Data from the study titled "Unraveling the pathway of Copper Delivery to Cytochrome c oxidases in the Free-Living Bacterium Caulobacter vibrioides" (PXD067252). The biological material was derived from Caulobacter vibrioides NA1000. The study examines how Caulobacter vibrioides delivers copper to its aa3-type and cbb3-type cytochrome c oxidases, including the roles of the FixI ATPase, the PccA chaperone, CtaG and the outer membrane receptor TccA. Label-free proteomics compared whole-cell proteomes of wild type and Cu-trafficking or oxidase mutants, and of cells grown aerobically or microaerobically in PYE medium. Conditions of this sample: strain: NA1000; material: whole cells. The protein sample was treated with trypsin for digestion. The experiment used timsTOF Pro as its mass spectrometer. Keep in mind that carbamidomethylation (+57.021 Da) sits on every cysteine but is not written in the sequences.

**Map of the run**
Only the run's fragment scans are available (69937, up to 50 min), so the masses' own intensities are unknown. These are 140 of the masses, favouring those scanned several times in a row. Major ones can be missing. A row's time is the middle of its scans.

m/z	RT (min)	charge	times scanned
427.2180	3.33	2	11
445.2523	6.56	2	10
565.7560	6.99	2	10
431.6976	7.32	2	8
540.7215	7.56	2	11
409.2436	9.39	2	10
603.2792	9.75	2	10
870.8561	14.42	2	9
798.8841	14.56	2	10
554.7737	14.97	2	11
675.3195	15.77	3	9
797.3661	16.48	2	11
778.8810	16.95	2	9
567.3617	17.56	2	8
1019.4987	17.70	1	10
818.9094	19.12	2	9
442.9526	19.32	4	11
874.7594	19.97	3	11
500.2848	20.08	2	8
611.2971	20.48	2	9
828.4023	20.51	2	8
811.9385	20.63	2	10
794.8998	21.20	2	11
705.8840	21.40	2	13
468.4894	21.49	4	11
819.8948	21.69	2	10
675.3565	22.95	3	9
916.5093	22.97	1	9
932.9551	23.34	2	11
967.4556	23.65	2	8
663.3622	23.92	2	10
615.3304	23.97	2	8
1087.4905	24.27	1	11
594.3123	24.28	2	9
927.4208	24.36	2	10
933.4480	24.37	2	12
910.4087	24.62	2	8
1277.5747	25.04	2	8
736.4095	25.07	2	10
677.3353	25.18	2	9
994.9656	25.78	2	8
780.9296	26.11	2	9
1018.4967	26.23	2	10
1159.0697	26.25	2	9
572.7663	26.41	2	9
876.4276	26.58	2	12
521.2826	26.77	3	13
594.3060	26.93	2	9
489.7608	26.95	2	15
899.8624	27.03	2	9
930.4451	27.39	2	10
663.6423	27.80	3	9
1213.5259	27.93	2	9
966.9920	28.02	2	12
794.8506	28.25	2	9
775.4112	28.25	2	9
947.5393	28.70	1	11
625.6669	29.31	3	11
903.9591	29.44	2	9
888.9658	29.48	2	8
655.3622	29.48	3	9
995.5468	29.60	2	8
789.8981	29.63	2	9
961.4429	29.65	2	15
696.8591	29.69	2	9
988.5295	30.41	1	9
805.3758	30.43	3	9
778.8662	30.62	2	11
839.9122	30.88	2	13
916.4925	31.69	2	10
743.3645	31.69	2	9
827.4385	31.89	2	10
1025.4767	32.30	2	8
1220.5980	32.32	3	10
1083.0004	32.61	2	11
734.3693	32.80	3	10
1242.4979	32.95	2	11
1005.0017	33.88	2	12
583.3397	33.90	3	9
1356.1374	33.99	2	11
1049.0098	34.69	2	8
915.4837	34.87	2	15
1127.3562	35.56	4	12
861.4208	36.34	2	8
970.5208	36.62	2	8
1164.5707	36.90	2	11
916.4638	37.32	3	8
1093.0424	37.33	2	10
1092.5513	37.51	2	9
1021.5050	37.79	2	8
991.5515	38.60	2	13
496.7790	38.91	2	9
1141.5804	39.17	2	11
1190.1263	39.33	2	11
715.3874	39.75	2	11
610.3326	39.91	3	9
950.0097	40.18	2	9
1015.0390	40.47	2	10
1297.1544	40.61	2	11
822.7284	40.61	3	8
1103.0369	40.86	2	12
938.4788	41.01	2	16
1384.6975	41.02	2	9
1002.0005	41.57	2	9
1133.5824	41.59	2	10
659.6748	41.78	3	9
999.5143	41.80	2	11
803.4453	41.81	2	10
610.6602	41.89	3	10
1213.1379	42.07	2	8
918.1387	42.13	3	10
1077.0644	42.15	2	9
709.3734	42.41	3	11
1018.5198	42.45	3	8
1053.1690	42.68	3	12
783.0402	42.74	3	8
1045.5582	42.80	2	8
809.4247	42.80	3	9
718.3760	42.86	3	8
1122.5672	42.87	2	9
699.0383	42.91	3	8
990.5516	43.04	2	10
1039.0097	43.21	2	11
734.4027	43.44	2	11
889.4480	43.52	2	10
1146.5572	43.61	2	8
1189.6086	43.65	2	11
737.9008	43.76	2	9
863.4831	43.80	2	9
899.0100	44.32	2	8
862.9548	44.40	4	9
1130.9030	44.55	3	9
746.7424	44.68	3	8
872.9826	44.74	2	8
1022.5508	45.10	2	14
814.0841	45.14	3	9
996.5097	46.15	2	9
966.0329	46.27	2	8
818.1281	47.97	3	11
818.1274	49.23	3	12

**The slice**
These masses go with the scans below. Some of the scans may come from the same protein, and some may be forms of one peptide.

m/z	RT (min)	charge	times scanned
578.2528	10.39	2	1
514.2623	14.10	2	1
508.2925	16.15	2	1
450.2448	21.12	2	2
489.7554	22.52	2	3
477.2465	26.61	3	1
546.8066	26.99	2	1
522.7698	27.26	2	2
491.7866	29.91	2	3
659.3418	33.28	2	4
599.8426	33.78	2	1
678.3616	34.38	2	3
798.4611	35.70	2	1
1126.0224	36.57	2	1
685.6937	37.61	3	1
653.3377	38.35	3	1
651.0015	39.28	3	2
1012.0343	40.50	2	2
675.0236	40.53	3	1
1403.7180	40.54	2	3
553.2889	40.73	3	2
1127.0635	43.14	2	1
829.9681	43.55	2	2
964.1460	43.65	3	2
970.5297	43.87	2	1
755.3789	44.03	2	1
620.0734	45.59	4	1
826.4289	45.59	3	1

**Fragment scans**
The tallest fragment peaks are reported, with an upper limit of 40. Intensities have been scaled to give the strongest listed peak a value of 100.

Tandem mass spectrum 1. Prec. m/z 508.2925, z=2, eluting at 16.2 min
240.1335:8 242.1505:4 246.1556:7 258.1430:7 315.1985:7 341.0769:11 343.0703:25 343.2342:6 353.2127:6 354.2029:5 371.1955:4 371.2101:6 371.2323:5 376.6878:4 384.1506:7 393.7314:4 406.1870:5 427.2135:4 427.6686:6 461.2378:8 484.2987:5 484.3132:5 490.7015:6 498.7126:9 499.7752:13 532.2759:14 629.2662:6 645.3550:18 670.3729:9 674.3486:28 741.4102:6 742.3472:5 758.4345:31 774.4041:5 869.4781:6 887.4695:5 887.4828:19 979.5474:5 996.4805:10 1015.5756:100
Peptide matches:
#1 KEILADAQK - 99%
Peak labels:
m/z 240.1335: b2-H2O
m/z 258.1430: b2
m/z 343.2342: a3
m/z 353.2127: b3-H2O
m/z 354.2029: b3-NH3
m/z 371.2101: b7++
m/z 371.2323: b3
m/z 461.2378: y4
m/z 484.3132: b4
m/z 499.7752: p-NH3++
m/z 532.2759: y5
m/z 645.3550: y6
m/z 670.3729: b6
m/z 741.4102: b7
m/z 758.4345: y7
m/z 869.4781: b8
m/z 887.4828: y8
m/z 1015.5756: p

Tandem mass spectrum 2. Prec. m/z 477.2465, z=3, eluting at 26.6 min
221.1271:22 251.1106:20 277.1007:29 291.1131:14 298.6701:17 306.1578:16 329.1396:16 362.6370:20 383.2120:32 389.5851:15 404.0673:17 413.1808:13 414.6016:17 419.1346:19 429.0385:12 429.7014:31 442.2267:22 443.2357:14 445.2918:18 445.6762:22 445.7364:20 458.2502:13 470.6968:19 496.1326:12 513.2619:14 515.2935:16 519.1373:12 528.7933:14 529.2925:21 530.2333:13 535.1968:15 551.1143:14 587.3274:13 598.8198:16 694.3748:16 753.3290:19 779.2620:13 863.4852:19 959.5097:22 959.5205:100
Peptide matches:
#1 TNASPPPAHVPWR - 90%
Peak labels:
m/z 306.1578: internal PAH
m/z 383.2120: y6++
m/z 458.2502: y3
m/z 528.7933: y9++
m/z 598.8198: y11-H2O++
m/z 694.3748: y5
m/z 959.5205: y8

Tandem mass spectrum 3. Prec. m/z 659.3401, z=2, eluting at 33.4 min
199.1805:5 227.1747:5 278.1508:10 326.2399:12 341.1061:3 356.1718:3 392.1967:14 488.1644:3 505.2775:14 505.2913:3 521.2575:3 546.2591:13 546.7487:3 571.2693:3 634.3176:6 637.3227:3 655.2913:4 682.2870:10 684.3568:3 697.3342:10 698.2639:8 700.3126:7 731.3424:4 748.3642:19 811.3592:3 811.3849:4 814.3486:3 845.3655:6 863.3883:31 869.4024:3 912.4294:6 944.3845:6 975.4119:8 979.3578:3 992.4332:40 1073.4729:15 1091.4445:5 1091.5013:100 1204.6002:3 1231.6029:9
Peptide matches:
#1 LIVEDNELNMK - 99%
Peak labels:
m/z 199.1805: a2
m/z 227.1747: b2
m/z 278.1508: y2
m/z 326.2399: b3
m/z 392.1967: y3
m/z 488.1644: internal EDNE
m/z 505.2775: y4
m/z 546.2591: y9++
m/z 634.3176: y5
m/z 684.3568: b6
m/z 731.3424: y6-NH3
m/z 748.3642: y6
m/z 845.3655: y7-H2O
m/z 863.3883: y7
m/z 975.4119: y8-NH3
m/z 992.4332: y8
m/z 1073.4729: y9-H2O
m/z 1091.5013: y9
m/z 1204.6002: y10

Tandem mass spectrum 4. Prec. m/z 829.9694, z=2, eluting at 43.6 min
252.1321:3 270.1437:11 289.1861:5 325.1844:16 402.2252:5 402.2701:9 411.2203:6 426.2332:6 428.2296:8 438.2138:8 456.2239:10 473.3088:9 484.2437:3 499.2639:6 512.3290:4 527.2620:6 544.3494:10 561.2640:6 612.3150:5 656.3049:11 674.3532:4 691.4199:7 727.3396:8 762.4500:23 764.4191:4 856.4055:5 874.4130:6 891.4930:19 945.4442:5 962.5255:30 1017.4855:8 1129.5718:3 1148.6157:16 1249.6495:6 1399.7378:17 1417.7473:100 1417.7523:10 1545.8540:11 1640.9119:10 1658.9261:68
Peptide matches:
#1 LKPATWAEAFAAIAAK - 99%
Peak labels:
m/z 252.1321: internal PAT-H2O
m/z 270.1437: internal PAT
m/z 289.1861: y3
m/z 402.2701: y4
m/z 456.2239: internal PATW
m/z 473.3088: y5
m/z 527.2620: internal PATWA
m/z 544.3494: y6
m/z 656.3049: internal PATWAE
m/z 691.4199: y7
m/z 762.4500: y8
m/z 764.4191: y15-H2O++
m/z 891.4930: y9
m/z 962.5255: y10
m/z 1148.6157: y11
m/z 1249.6495: y12
m/z 1399.7378: y14-H2O
m/z 1417.7473: y14
m/z 1545.8540: y15
m/z 1658.9261: p

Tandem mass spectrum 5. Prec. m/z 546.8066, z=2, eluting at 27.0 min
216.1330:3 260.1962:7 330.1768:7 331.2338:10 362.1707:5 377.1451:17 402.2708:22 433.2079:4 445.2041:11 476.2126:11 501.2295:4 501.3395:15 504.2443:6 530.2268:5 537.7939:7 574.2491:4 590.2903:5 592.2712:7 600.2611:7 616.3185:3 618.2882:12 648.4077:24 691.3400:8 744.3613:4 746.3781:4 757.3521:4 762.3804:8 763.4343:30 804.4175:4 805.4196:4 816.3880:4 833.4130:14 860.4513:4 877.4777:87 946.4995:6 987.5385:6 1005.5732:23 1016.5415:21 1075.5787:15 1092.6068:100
Peptide matches:
#1 SKNDFVAALK - 99%
Peak labels:
m/z 216.1330: b2
m/z 260.1962: y2
m/z 330.1768: b3
m/z 331.2338: y3
m/z 362.1707: internal DFV
m/z 377.1451: internal NDF
m/z 402.2708: y4
m/z 433.2079: internal DFVA
m/z 445.2041: b4
m/z 476.2126: internal NDFV
m/z 501.3395: y5
m/z 592.2712: b5
m/z 648.4077: y6
m/z 691.3400: b6
m/z 744.3613: b7-H2O
m/z 762.3804: b7
m/z 763.4343: y7
m/z 805.4196: a8
m/z 816.3880: b8-NH3
m/z 833.4130: b8
m/z 860.4513: y8-NH3
m/z 877.4777: y8
m/z 946.4995: b9
m/z 1005.5732: y9
m/z 1092.6068: p

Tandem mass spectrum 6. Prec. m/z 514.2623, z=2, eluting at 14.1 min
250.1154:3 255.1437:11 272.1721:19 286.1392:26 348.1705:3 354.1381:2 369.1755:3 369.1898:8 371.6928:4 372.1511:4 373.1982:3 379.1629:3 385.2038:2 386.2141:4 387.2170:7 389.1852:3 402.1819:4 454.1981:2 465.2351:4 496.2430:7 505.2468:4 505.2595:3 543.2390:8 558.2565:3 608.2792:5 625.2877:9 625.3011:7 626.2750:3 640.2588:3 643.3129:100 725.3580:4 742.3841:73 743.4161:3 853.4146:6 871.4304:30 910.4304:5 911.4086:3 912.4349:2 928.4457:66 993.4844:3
Peptide matches:
#1 VGEVEQNPR - 99%
Peak labels:
m/z 255.1437: y2-NH3
m/z 272.1721: y2
m/z 286.1392: b3
m/z 354.1381: internal EQN-H2O
m/z 369.1898: y3-NH3
m/z 371.6928: y6++
m/z 372.1511: internal EQN
m/z 385.2038: b4
m/z 386.2141: y3
m/z 496.2430: b5-H2O
m/z 505.2595: p-H2O++
m/z 625.2877: b6-NH3
m/z 625.3011: y5-H2O
m/z 643.3129: y5
m/z 725.3580: y6-NH3
m/z 742.3841: y6
m/z 853.4146: b8
m/z 871.4304: y7
m/z 910.4304: y8-H2O
m/z 911.4086: y8-NH3
m/z 928.4457: y8

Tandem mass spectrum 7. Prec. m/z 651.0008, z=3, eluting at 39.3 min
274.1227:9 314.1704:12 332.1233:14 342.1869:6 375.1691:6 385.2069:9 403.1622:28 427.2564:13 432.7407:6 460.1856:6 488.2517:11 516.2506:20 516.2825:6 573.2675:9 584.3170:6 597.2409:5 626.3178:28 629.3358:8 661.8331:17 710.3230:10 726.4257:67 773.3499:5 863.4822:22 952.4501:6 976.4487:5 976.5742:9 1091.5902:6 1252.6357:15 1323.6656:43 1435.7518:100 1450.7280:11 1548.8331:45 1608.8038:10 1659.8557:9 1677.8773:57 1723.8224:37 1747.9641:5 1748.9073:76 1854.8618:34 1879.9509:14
Peptide matches:
#1 AMAEIIACDIHPLNNLR - 99%
Peak labels:
m/z 274.1227: b3
m/z 314.1704: internal AEI
m/z 375.1691: a4
m/z 403.1622: b4
m/z 427.2564: internal AEII
m/z 460.1856: internal IACD
m/z 488.2517: a5
m/z 516.2506: b5
m/z 516.2825: y4
m/z 626.3178: y10++
m/z 629.3358: b6
m/z 661.8331: y11++
m/z 726.4257: y6
m/z 863.4822: y7
m/z 976.5742: y8
m/z 1091.5902: y9
m/z 1435.7518: y12
m/z 1548.8331: y13
m/z 1659.8557: y14-H2O
m/z 1677.8773: y14
m/z 1748.9073: y15
m/z 1879.9509: y16

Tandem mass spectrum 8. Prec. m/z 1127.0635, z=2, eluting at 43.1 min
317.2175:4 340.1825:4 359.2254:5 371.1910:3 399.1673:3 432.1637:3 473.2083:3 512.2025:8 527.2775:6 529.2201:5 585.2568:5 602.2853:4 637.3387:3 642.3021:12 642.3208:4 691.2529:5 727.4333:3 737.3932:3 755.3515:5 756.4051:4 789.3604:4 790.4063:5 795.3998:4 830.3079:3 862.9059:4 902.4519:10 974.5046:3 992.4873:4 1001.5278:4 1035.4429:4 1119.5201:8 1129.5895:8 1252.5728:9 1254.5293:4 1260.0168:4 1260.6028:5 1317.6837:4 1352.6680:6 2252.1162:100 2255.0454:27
Peptide matches:
#1 LDNGEILFVGADVDASEAYVR - 90%
Peak labels:
m/z 512.2025: b5-NH3
m/z 529.2201: b5
m/z 637.3387: y5
m/z 642.3021: b6
m/z 737.3932: b7-H2O
m/z 795.3998: y7
m/z 902.4519: b8
m/z 992.4873: y9-NH3
m/z 1001.5278: b9
m/z 1129.5895: b11
m/z 1252.5728: y12

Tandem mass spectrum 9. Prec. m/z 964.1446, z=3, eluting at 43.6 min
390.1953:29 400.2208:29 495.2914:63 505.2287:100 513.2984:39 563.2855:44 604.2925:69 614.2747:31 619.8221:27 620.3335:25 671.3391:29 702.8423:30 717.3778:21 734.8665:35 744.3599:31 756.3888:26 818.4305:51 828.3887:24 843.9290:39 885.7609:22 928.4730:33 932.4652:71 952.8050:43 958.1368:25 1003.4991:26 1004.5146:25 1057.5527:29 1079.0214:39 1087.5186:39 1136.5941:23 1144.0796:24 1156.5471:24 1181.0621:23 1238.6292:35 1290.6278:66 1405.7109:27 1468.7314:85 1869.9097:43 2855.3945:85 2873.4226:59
Peptide matches:
#1 ALQSIDQTAQSITELSNSANTLVDGDAK - 90%
Peak labels:
m/z 390.1953: y4
m/z 400.2208: b4
m/z 495.2914: b5-H2O
m/z 505.2287: y5
m/z 513.2984: b5
m/z 604.2925: y6
m/z 702.8423: y14++
m/z 717.3778: y7
m/z 756.3888: b7
m/z 818.4305: y8
m/z 928.4730: b9
m/z 932.4652: y9
m/z 958.1368: p-H2O+++
m/z 1003.4991: y10
m/z 1181.0621: y23-NH3++
m/z 1238.6292: b12-H2O
m/z 1468.7314: b14-H2O
m/z 1869.9097: b18-H2O

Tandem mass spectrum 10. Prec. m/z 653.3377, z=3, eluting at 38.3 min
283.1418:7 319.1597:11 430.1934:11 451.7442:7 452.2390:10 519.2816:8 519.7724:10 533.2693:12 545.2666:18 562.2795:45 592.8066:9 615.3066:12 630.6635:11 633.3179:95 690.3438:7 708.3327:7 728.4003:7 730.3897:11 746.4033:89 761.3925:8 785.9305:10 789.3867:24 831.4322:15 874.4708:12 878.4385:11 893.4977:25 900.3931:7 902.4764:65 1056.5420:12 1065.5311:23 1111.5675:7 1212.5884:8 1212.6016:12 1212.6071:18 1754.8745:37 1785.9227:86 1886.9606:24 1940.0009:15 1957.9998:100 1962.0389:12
Peptide matches:
#1 ATSERPFLYFLADKDGK - 99%
Peak labels:
m/z 319.1597: y3
m/z 430.1934: internal ADKD
m/z 451.7442: b8++
m/z 519.7724: y9-H2O++
m/z 533.2693: b9++
m/z 545.2666: b5
m/z 562.2795: y5
m/z 615.3066: y6-H2O
m/z 633.3179: y6
m/z 690.3438: b12-NH3++
m/z 728.4003: y7-H2O
m/z 746.4033: y7
m/z 761.3925: a7
m/z 789.3867: b7
m/z 874.4708: a8
m/z 902.4764: b8
m/z 1056.5420: y9
m/z 1065.5311: b9
m/z 1212.6071: b10
m/z 1754.8745: b15
m/z 1785.9227: y15
m/z 1886.9606: y16
m/z 1957.9998: p

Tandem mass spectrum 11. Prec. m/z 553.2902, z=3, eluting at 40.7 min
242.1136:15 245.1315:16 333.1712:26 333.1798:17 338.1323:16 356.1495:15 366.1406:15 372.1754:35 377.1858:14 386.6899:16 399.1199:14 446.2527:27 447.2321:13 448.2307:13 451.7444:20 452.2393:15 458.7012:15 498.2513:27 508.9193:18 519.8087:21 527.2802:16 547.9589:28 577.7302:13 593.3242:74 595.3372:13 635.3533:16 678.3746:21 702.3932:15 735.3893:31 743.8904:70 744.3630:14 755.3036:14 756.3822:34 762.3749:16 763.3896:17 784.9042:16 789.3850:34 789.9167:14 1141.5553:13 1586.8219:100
Relative to scan 10, this peptide measures about 300.14 Da lighter. The peaks in common include scan 10's b7 and b8++. Moved by the same mass: scan 10's y6 to 333.1798 (y3 here), y7 to 446.2527 (y4 here), y9 to 756.3822 (y6 here), y16 to 1586.8219 (y13 here).
Peptide matches:
#1 ATSERPFLYFLADK - 99%
Peak labels:
m/z 242.1136: b3-H2O
m/z 333.1798: y3
m/z 386.6899: b7-NH3++
m/z 446.2527: y4
m/z 451.7444: b8++
m/z 593.3242: y5
m/z 635.3533: y10++
m/z 756.3822: y6
m/z 784.9042: y13-H2O++
m/z 789.3850: b7
m/z 1586.8219: y13

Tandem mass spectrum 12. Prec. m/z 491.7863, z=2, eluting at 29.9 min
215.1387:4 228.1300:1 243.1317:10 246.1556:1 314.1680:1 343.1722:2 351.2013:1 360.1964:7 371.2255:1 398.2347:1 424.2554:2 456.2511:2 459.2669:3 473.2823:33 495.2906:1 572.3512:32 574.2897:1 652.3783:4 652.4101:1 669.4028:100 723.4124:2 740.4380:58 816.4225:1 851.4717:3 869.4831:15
Peptide matches:
#1 LEAPVLNAR - 99%
Peak labels:
m/z 215.1387: a2
m/z 243.1317: b2
m/z 246.1556: y2
m/z 314.1680: b3
m/z 343.1722: y3-NH3
m/z 360.1964: y3
m/z 424.2554: internal PVLN
m/z 456.2511: y4-NH3
m/z 473.2823: y4
m/z 495.2906: internal PVLNA
m/z 572.3512: y5
m/z 652.3783: y6-NH3
m/z 669.4028: y6
m/z 723.4124: y7-NH3
m/z 740.4380: y7
m/z 851.4717: y8-H2O
m/z 869.4831: y8

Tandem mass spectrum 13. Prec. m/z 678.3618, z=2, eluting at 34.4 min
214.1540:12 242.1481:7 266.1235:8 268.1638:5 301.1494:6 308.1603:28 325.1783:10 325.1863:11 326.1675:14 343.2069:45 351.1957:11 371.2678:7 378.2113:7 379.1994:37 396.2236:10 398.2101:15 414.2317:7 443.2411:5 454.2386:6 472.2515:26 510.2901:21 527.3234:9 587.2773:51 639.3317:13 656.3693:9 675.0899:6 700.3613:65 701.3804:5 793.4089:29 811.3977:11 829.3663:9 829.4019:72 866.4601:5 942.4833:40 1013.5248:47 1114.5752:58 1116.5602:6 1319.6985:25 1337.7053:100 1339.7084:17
Peptide matches:
#1 QLTALEIDEPAR - 99%
Peak labels:
m/z 214.1540: a2
m/z 242.1481: b2
m/z 325.1863: b3-H2O
m/z 326.1675: b3-NH3
m/z 343.2069: y3
m/z 396.2236: b4-H2O
m/z 414.2317: b4
m/z 454.2386: y4-H2O
m/z 472.2515: y4
m/z 510.2901: b5-NH3
m/z 527.3234: b5
m/z 587.2773: y5
m/z 639.3317: b6-NH3
m/z 656.3693: b6
m/z 700.3613: y6
m/z 811.3977: y7-H2O
m/z 829.4019: y7
m/z 866.4601: b8-H2O
m/z 942.4833: y8
m/z 1013.5248: b9
m/z 1114.5752: y10

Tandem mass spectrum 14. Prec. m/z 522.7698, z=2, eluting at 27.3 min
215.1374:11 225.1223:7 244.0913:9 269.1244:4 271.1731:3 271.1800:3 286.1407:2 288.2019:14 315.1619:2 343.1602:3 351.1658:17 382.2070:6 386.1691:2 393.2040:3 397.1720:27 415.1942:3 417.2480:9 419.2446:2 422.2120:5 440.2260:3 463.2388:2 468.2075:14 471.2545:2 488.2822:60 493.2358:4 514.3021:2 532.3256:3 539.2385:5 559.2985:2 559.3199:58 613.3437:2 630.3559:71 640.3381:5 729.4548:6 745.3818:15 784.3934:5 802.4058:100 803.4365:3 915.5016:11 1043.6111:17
Peptide matches:
#1 ELGDAAAELR - 99%
Peak labels:
m/z 215.1374: a2
m/z 225.1223: b2-H2O
m/z 244.0913: internal GDA
m/z 271.1731: y2-NH3
m/z 286.1407: internal LGD
m/z 288.2019: y2
m/z 343.1602: internal AAAE
m/z 397.1720: b4-H2O
m/z 417.2480: y3
m/z 468.2075: b5-H2O
m/z 471.2545: y4-NH3
m/z 488.2822: y4
m/z 559.3199: y5
m/z 630.3559: y6
m/z 745.3818: y7
m/z 784.3934: y8-H2O
m/z 802.4058: y8

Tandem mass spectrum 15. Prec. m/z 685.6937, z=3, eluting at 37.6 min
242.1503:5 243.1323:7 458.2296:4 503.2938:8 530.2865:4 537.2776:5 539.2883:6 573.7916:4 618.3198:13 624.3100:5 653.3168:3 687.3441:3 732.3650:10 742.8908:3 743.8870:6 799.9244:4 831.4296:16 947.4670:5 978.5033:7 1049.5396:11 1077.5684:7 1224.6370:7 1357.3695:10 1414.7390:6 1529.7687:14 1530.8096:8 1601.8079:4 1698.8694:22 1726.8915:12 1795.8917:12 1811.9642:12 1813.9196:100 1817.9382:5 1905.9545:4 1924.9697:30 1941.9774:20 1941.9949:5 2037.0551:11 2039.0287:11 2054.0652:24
Peptide matches:
#1 IQSEIANHLAFVNDSLAGR - 99%
Peak labels:
m/z 242.1503: b2
m/z 243.1323: internal EI
m/z 458.2296: b4
m/z 503.2938: y5
m/z 530.2865: b10-H2O++
m/z 539.2883: b10++
m/z 618.3198: y6
m/z 732.3650: y7
m/z 742.8908: y14++
m/z 831.4296: y8
m/z 978.5033: y9
m/z 1049.5396: y10
m/z 1077.5684: b10
m/z 1224.6370: b11
m/z 1726.8915: y16
m/z 1813.9196: y17
m/z 1924.9697: y18-NH3
m/z 1941.9774: y18

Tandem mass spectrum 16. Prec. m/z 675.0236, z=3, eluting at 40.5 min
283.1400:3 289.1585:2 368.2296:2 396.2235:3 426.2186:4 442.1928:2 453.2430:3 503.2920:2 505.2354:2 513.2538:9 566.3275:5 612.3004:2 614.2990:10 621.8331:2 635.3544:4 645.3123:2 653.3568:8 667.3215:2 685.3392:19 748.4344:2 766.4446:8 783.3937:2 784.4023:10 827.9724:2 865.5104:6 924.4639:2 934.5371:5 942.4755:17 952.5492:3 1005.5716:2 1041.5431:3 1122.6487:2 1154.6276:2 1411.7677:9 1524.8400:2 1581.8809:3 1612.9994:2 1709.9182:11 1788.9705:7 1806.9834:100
Peptide matches:
#1 SEPGAGLGLSLVSAVATSHGGR - 99%
Peak labels:
m/z 283.1400: internal PGAG
m/z 289.1585: y3
m/z 396.2235: internal PGAGL
m/z 426.2186: y4
m/z 442.1928: b5
m/z 453.2430: internal PGAGLG
m/z 513.2538: y5
m/z 612.3004: b7
m/z 614.2990: y6
m/z 667.3215: y7-H2O
m/z 685.3392: y7
m/z 784.4023: y8
m/z 924.4639: y10-H2O
m/z 942.4755: y10
m/z 1041.5431: y11
m/z 1154.6276: y12
m/z 1411.7677: y15
m/z 1524.8400: y16
m/z 1581.8809: y17
m/z 1709.9182: y19
m/z 1788.9705: y20-H2O
m/z 1806.9834: y20

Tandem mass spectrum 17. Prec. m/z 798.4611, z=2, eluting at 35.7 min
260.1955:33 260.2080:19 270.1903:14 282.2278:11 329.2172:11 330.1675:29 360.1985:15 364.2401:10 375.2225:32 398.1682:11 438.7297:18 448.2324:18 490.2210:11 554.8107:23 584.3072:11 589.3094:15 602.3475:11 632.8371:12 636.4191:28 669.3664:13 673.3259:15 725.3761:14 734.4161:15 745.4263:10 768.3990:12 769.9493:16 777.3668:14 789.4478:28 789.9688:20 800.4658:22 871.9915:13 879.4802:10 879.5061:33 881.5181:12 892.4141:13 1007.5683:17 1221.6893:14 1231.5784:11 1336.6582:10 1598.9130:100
Peptide matches:
#1 RPGLVIGADQTLDLK - 90%
Peak labels:
m/z 260.1955: y2
m/z 330.1675: internal TLD
m/z 375.2225: y3
m/z 554.8107: b11++
m/z 602.3475: b12-H2O++
m/z 636.4191: b6
m/z 789.4478: p-H2O++
m/z 879.5061: b9
m/z 1007.5683: b10
m/z 1221.6893: b12

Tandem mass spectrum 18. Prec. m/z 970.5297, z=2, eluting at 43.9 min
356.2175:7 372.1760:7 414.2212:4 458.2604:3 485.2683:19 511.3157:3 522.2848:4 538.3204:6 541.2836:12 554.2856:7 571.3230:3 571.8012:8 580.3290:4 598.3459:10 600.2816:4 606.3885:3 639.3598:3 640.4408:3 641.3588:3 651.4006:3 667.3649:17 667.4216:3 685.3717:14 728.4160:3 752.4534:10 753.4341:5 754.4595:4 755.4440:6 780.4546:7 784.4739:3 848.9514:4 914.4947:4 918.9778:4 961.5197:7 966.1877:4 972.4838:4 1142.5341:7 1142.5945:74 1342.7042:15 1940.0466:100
Peptide matches:
#1 LLEELSLPYEIVQHTR - 90%
Peak labels:
m/z 356.2175: b3
m/z 372.1760: internal LEE
m/z 541.2836: y4
m/z 571.8012: y9++
m/z 580.3290: b5-H2O
m/z 598.3459: b5
m/z 667.3649: b6-H2O
m/z 685.3717: b6
m/z 753.4341: y6
m/z 780.4546: b7-H2O
m/z 961.5197: p-H2O++
m/z 1142.5945: y9
m/z 1342.7042: y11
m/z 1940.0466: p

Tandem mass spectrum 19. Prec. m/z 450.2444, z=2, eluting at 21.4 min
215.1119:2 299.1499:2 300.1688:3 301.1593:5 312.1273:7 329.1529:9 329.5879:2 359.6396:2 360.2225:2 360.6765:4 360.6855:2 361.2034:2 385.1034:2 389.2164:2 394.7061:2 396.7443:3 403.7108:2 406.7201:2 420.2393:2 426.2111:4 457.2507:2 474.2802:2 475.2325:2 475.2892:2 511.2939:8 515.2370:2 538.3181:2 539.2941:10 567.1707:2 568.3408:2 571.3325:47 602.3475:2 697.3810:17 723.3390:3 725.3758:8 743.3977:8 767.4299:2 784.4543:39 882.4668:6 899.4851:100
Peptide matches:
#1 DGRPIWR - 99%
Peak labels:
m/z 300.1688: internal IW
m/z 301.1593: a3
m/z 312.1273: b3-NH3
m/z 329.1529: b3
m/z 361.2034: y2
m/z 426.2111: b4
m/z 457.2507: y3-NH3
m/z 474.2802: y3
m/z 511.2939: a5
m/z 539.2941: b5
m/z 571.3325: y4
m/z 697.3810: a6
m/z 725.3758: b6
m/z 767.4299: y6-NH3
m/z 784.4543: y6
m/z 899.4851: p

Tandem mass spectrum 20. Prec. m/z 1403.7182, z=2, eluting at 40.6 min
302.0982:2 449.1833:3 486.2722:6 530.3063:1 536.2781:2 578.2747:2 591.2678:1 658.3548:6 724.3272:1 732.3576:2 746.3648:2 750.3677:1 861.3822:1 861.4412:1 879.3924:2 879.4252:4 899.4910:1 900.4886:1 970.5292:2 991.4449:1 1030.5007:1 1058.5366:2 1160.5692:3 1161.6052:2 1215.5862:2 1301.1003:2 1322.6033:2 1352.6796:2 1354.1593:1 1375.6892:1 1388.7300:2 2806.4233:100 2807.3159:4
Peptide matches:
#1 VDSYATLEPQGITGVNYVQITAGAPNK - 90%
Peak labels:
m/z 486.2722: y5
m/z 658.3548: y7
m/z 732.3576: b7-H2O
m/z 750.3677: b7
m/z 861.3822: b8-H2O
m/z 879.4252: b8
m/z 899.4910: y9
m/z 900.4886: y9 M+1
m/z 1161.6052: y11
m/z 1354.1593: y26++
m/z 1375.6892: b13
m/z 2806.4233: p

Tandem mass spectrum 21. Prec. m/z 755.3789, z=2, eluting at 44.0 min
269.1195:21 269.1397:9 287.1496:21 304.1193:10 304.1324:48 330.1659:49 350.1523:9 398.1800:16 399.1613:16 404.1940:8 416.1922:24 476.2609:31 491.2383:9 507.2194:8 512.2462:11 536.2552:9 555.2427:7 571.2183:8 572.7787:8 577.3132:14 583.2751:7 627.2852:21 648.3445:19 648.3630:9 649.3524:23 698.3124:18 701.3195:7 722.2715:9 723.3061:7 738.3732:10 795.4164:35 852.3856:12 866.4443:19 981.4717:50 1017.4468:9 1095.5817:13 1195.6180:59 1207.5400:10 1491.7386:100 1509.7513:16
Peptide matches:
#1 QWTIDAFATGPFR - 99%
Peak labels:
m/z 287.1496: a2
m/z 330.1659: internal TID
m/z 398.1800: b3-H2O
m/z 399.1613: b3-NH3
m/z 416.1922: b3
m/z 476.2609: y4
m/z 491.2383: y9++
m/z 512.2462: b4-NH3
m/z 577.3132: y5
m/z 627.2852: b5-NH3
m/z 648.3445: y6
m/z 698.3124: b6-NH3
m/z 795.4164: y7
m/z 866.4443: y8
m/z 981.4717: y9
m/z 1195.6180: y11
m/z 1509.7513: p

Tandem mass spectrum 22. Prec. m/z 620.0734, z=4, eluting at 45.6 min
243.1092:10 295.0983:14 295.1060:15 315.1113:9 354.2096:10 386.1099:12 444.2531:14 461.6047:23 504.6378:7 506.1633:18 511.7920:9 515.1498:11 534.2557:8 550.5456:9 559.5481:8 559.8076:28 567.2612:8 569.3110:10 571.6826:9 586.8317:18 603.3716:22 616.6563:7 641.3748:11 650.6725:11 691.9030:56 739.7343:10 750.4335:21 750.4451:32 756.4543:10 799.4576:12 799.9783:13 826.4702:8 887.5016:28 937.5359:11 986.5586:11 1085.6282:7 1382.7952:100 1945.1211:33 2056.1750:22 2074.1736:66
Peptide matches:
#1 EGGCEAYISKPISVVHFLETIK - 99%
Peak labels:
m/z 386.1099: b4-H2O
m/z 444.2531: y7++
m/z 461.6047: y12+++
m/z 515.1498: b5-H2O
m/z 586.8317: y10++
m/z 603.3716: y5
m/z 691.9030: y12++
m/z 750.4451: y6
m/z 799.4576: y14++
m/z 887.5016: y7
m/z 937.5359: y16++
m/z 986.5586: y8
m/z 1085.6282: y9
m/z 1382.7952: y12
m/z 1945.1211: y17
m/z 2056.1750: y18-H2O
m/z 2074.1736: y18

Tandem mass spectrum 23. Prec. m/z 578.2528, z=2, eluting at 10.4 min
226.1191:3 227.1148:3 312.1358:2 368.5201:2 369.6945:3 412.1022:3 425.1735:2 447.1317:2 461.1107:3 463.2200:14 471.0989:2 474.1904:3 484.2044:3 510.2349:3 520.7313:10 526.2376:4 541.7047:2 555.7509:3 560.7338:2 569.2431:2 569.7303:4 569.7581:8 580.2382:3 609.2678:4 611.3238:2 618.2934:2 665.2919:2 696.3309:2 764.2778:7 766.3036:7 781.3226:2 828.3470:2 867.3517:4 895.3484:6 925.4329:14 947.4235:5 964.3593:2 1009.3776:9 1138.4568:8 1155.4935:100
Peptide matches:
#1 DDSRYEENK - 90%
Peak labels:
m/z 463.2200: y7++
m/z 474.1904: b4
m/z 520.7313: y8++
m/z 569.2431: p-H2O++
m/z 569.7303: p-NH3++
m/z 766.3036: b6
m/z 895.3484: b7
m/z 925.4329: y7
m/z 1009.3776: b8

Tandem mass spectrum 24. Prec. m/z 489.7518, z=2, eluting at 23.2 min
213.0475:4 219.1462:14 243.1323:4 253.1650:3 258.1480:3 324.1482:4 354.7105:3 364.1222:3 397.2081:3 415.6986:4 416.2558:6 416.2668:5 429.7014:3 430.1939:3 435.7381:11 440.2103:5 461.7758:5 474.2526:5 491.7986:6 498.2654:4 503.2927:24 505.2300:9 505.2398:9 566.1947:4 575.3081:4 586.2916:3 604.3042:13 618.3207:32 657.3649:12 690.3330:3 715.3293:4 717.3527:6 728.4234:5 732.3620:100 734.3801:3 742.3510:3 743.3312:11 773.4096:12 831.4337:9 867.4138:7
Compared with scan 15, the neutral mass is about 1076.57 Da lighter. Recurring here: scan 15's y5, y6, y7 and y8.
Peptide matches:
#1 FVNDSLAGR - 99%
Peak labels:
m/z 219.1462: a2
m/z 416.2668: y4
m/z 430.1939: internal NDSL
m/z 503.2927: y5
m/z 618.3207: y6
m/z 715.3293: y7-NH3
m/z 732.3620: y7
m/z 831.4337: y8

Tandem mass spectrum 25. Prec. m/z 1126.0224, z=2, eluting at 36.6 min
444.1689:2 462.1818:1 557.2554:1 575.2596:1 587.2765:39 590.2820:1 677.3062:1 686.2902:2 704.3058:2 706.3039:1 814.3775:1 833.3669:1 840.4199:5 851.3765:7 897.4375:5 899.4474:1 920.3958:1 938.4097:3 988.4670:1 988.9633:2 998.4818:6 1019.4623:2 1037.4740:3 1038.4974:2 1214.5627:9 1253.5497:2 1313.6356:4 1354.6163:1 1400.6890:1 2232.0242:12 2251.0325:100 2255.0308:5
Peptide matches:
#1 TSSGELEFSVTDTGPGVPEADR - 99%
Peak labels:
m/z 444.1689: b5-H2O
m/z 462.1818: b5
m/z 557.2554: y11++
m/z 575.2596: b6
m/z 587.2765: y5
m/z 686.2902: b7-H2O
m/z 704.3058: b7
m/z 833.3669: b8-H2O
m/z 840.4199: y8
m/z 851.3765: b8
m/z 897.4375: y9
m/z 920.3958: b9-H2O
m/z 938.4097: b9
m/z 988.4670: y19++
m/z 988.9633: y19++ M+1
m/z 998.4818: y10
m/z 1019.4623: b10-H2O
m/z 1037.4740: b10
m/z 1214.5627: y12
m/z 1253.5497: b12
m/z 1313.6356: y13
m/z 1354.6163: b13
m/z 2251.0325: p

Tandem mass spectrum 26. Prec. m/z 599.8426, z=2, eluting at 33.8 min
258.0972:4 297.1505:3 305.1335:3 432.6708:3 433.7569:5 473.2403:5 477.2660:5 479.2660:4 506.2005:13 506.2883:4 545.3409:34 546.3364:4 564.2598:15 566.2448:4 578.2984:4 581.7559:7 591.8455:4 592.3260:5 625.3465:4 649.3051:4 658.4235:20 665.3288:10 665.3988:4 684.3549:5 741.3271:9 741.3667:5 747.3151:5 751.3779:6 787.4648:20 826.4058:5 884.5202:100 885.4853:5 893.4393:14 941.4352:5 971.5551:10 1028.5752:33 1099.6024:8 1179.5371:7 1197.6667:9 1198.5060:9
Peptide matches:
#1 VAGSPEIGLISR - 99%
Peak labels:
m/z 433.7569: y8-H2O++
m/z 545.3409: y5
m/z 658.4235: y6
m/z 787.4648: y7
m/z 884.5202: y8
m/z 971.5551: y9
m/z 1028.5752: y10
m/z 1099.6024: y11

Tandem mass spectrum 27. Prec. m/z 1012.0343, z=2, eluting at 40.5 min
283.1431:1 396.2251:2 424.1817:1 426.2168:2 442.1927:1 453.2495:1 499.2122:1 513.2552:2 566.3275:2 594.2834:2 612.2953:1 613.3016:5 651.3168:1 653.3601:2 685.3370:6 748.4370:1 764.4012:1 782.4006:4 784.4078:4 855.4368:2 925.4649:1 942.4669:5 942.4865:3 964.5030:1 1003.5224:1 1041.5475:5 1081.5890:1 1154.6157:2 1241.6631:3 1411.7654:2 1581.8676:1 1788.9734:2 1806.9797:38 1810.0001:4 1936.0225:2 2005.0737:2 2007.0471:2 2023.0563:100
Same neutral mass as scan 16, in a different charge state and at about the same time. Shared peaks include that scan's y7, y8, y10, y11, y12, y15, y17 and y20.
Peptide matches:
#1 SEPGAGLGLSLVSAVATSHGGR - 99%
Peak labels:
m/z 396.2251: internal PGAGL
m/z 424.1817: b5-H2O
m/z 426.2168: y4
m/z 442.1927: b5
m/z 499.2122: b6
m/z 513.2552: y5
m/z 594.2834: b7-H2O
m/z 612.2953: b7
m/z 651.3168: b8-H2O
m/z 685.3370: y7
m/z 764.4012: b9-H2O
m/z 782.4006: b9
m/z 784.4078: y8
m/z 855.4368: y9
m/z 925.4649: y10-NH3
m/z 942.4669: y10
m/z 964.5030: b11-H2O
m/z 1003.5224: p-NH3++
m/z 1041.5475: y11
m/z 1081.5890: b12
m/z 1154.6157: y12
m/z 1241.6631: y13
m/z 1411.7654: y15
m/z 1581.8676: y17
m/z 1788.9734: y20-H2O
m/z 1806.9797: y20
m/z 1936.0225: y21
m/z 2023.0563: p

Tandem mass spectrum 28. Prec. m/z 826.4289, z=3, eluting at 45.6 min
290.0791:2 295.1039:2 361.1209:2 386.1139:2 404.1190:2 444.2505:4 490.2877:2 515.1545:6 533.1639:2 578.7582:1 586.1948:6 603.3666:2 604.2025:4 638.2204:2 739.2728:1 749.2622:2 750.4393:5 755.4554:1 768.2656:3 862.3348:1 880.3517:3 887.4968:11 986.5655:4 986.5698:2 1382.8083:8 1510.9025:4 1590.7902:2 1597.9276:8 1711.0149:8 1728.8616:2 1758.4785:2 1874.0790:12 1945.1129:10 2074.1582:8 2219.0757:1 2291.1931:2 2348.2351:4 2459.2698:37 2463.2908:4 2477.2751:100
Same neutral mass as scan 22, in a different charge state and at about the same time. Shared peaks include that scan's y5, y6, y7, y7++, y8, y12, y17 and y18.
Peptide matches:
#1 EGGCEAYISKPISVVHFLETIK - 99%
Peak labels:
m/z 290.0791: internal CE
m/z 386.1139: b4-H2O
m/z 404.1190: b4
m/z 444.2505: y7++
m/z 490.2877: y4
m/z 515.1545: b5-H2O
m/z 533.1639: b5
m/z 586.1948: b6-H2O
m/z 603.3666: y5
m/z 604.2025: b6
m/z 749.2622: b7-H2O
m/z 750.4393: y6
m/z 862.3348: b8-H2O
m/z 880.3517: b8
m/z 887.4968: y7
m/z 986.5655: y8
m/z 1382.8083: y12
m/z 1510.9025: y13
m/z 1590.7902: b15
m/z 1597.9276: y14
m/z 1711.0149: y15
m/z 1874.0790: y16
m/z 1945.1129: y17
m/z 2074.1582: y18
m/z 2291.1931: y20
m/z 2348.2351: y21
m/z 2477.2751: p

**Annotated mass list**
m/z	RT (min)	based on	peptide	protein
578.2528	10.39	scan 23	DDSRYEENK	nuoG
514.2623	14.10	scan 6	VGEVEQNPR	ABC membrane transporter, periplasmic component (A0A0H3C9P7)
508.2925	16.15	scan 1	KEILADAQK	ABC membrane transporter, periplasmic component (A0A0H3C9P7)
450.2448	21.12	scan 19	DGRPIWR	CC_0002
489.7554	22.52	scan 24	FVNDSLAGR	glutathione transferase (A0A0H3CBN5)
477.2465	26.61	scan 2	TNASPPPAHVPWR	Bcr/CflA family efflux transporter (A0A0H3C6Z2)
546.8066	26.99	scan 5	SKNDFVAALK	nuoG
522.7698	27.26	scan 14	ELGDAAAELR	ABC membrane transporter, periplasmic component (A0A0H3C9P7)
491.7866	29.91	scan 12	LEAPVLNAR	nuoG
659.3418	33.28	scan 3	LIVEDNELNMK	divK
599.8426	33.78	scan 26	VAGSPEIGLISR	nuoG
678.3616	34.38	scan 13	QLTALEIDEPAR	Maleylpyruvate isomerase (A0A0H3CFM6)
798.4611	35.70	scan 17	RPGLVIGADQTLDLK	CC_0002
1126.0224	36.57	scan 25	TSSGELEFSVTDTGPGVPEADR	histidine kinase (A0A0H3CAU7)
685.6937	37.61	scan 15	IQSEIANHLAFVNDSLAGR	glutathione transferase (A0A0H3CBN5)
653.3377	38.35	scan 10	ATSERPFLYFLADKDGK	histidine kinase (A0A0H3CAU7)
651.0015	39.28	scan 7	AMAEIIACDIHPLNNLR	Maleylpyruvate isomerase (A0A0H3CFM6)
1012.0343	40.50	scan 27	SEPGAGLGLSLVSAVATSHGGR	histidine kinase (A0A0H3CAU7)
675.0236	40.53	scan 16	SEPGAGLGLSLVSAVATSHGGR	histidine kinase (A0A0H3CAU7)
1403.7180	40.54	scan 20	VDSYATLEPQGITGVNYVQITAGAPNK	ABC membrane transporter, periplasmic component (A0A0H3C9P7)
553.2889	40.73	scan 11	ATSERPFLYFLADK	histidine kinase (A0A0H3CAU7)
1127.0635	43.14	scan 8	LDNGEILFVGADVDASEAYVR	histidine kinase (A0A0H3CAU7)
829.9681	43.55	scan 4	LKPATWAEAFAAIAAK	nuoG
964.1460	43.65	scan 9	ALQSIDQTAQSITELSNSANTLVDGDAK	ABC membrane transporter, periplasmic component (A0A0H3C9P7)
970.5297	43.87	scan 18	LLEELSLPYEIVQHTR	glutathione transferase (A0A0H3CBN5)
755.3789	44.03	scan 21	QWTIDAFATGPFR	CC_3221
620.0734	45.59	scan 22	EGGCEAYISKPISVVHFLETIK	divK
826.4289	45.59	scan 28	EGGCEAYISKPISVVHFLETIK	divK

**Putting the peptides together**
- Scans 1, 6, 9, 14 and 20: 5 peptides of ABC membrane transporter, periplasmic component (CCNA_02405, A0A0H3C9P7). These scans cover residues 94-120, 193-229, 234-243 and 289-297 of its 312 residues.
- Scans 3, 22 and 28: 2 peptides of Response regulator receiver protein DivK (divK, A0A0H3C9D0). These scans cover residues 6-16 and 96-117 of its 125 residues.
- Scans 4, 5, 12, 23 and 26: 5 peptides of NADH-quinone oxidoreductase (nuoG, A0A0H3C8S6). These scans cover residues 120-128, 160-171, 284-299, 377-385 and 426-435 of its 686 residues.
- Scans 7 and 13: 2 peptides of Maleylpyruvate isomerase (CCNA_03683, A0A0H3CFM6). These scans cover residues 96-112 and 116-127 of its 210 residues.
- Scans 8, 10, 11, 16, 25 and 27: 5 peptides of histidine kinase (CCNA_02842, A0A0H3CAU7). These scans cover residues 76-92, 139-159, 384-405 and 420-441 of its 468 residues.
- Scans 15, 18 and 24: 3 peptides of glutathione transferase (CCNA_03185, A0A0H3CBN5). These scans cover residues 18-33 and 129-147 of its 208 residues.
- Scans 17 and 19: 2 peptides of Nucleoside triphosphate pyrophosphatase (CC_0002, Q9AC58). These scans cover residues 68-82 and 118-124 of its 199 residues.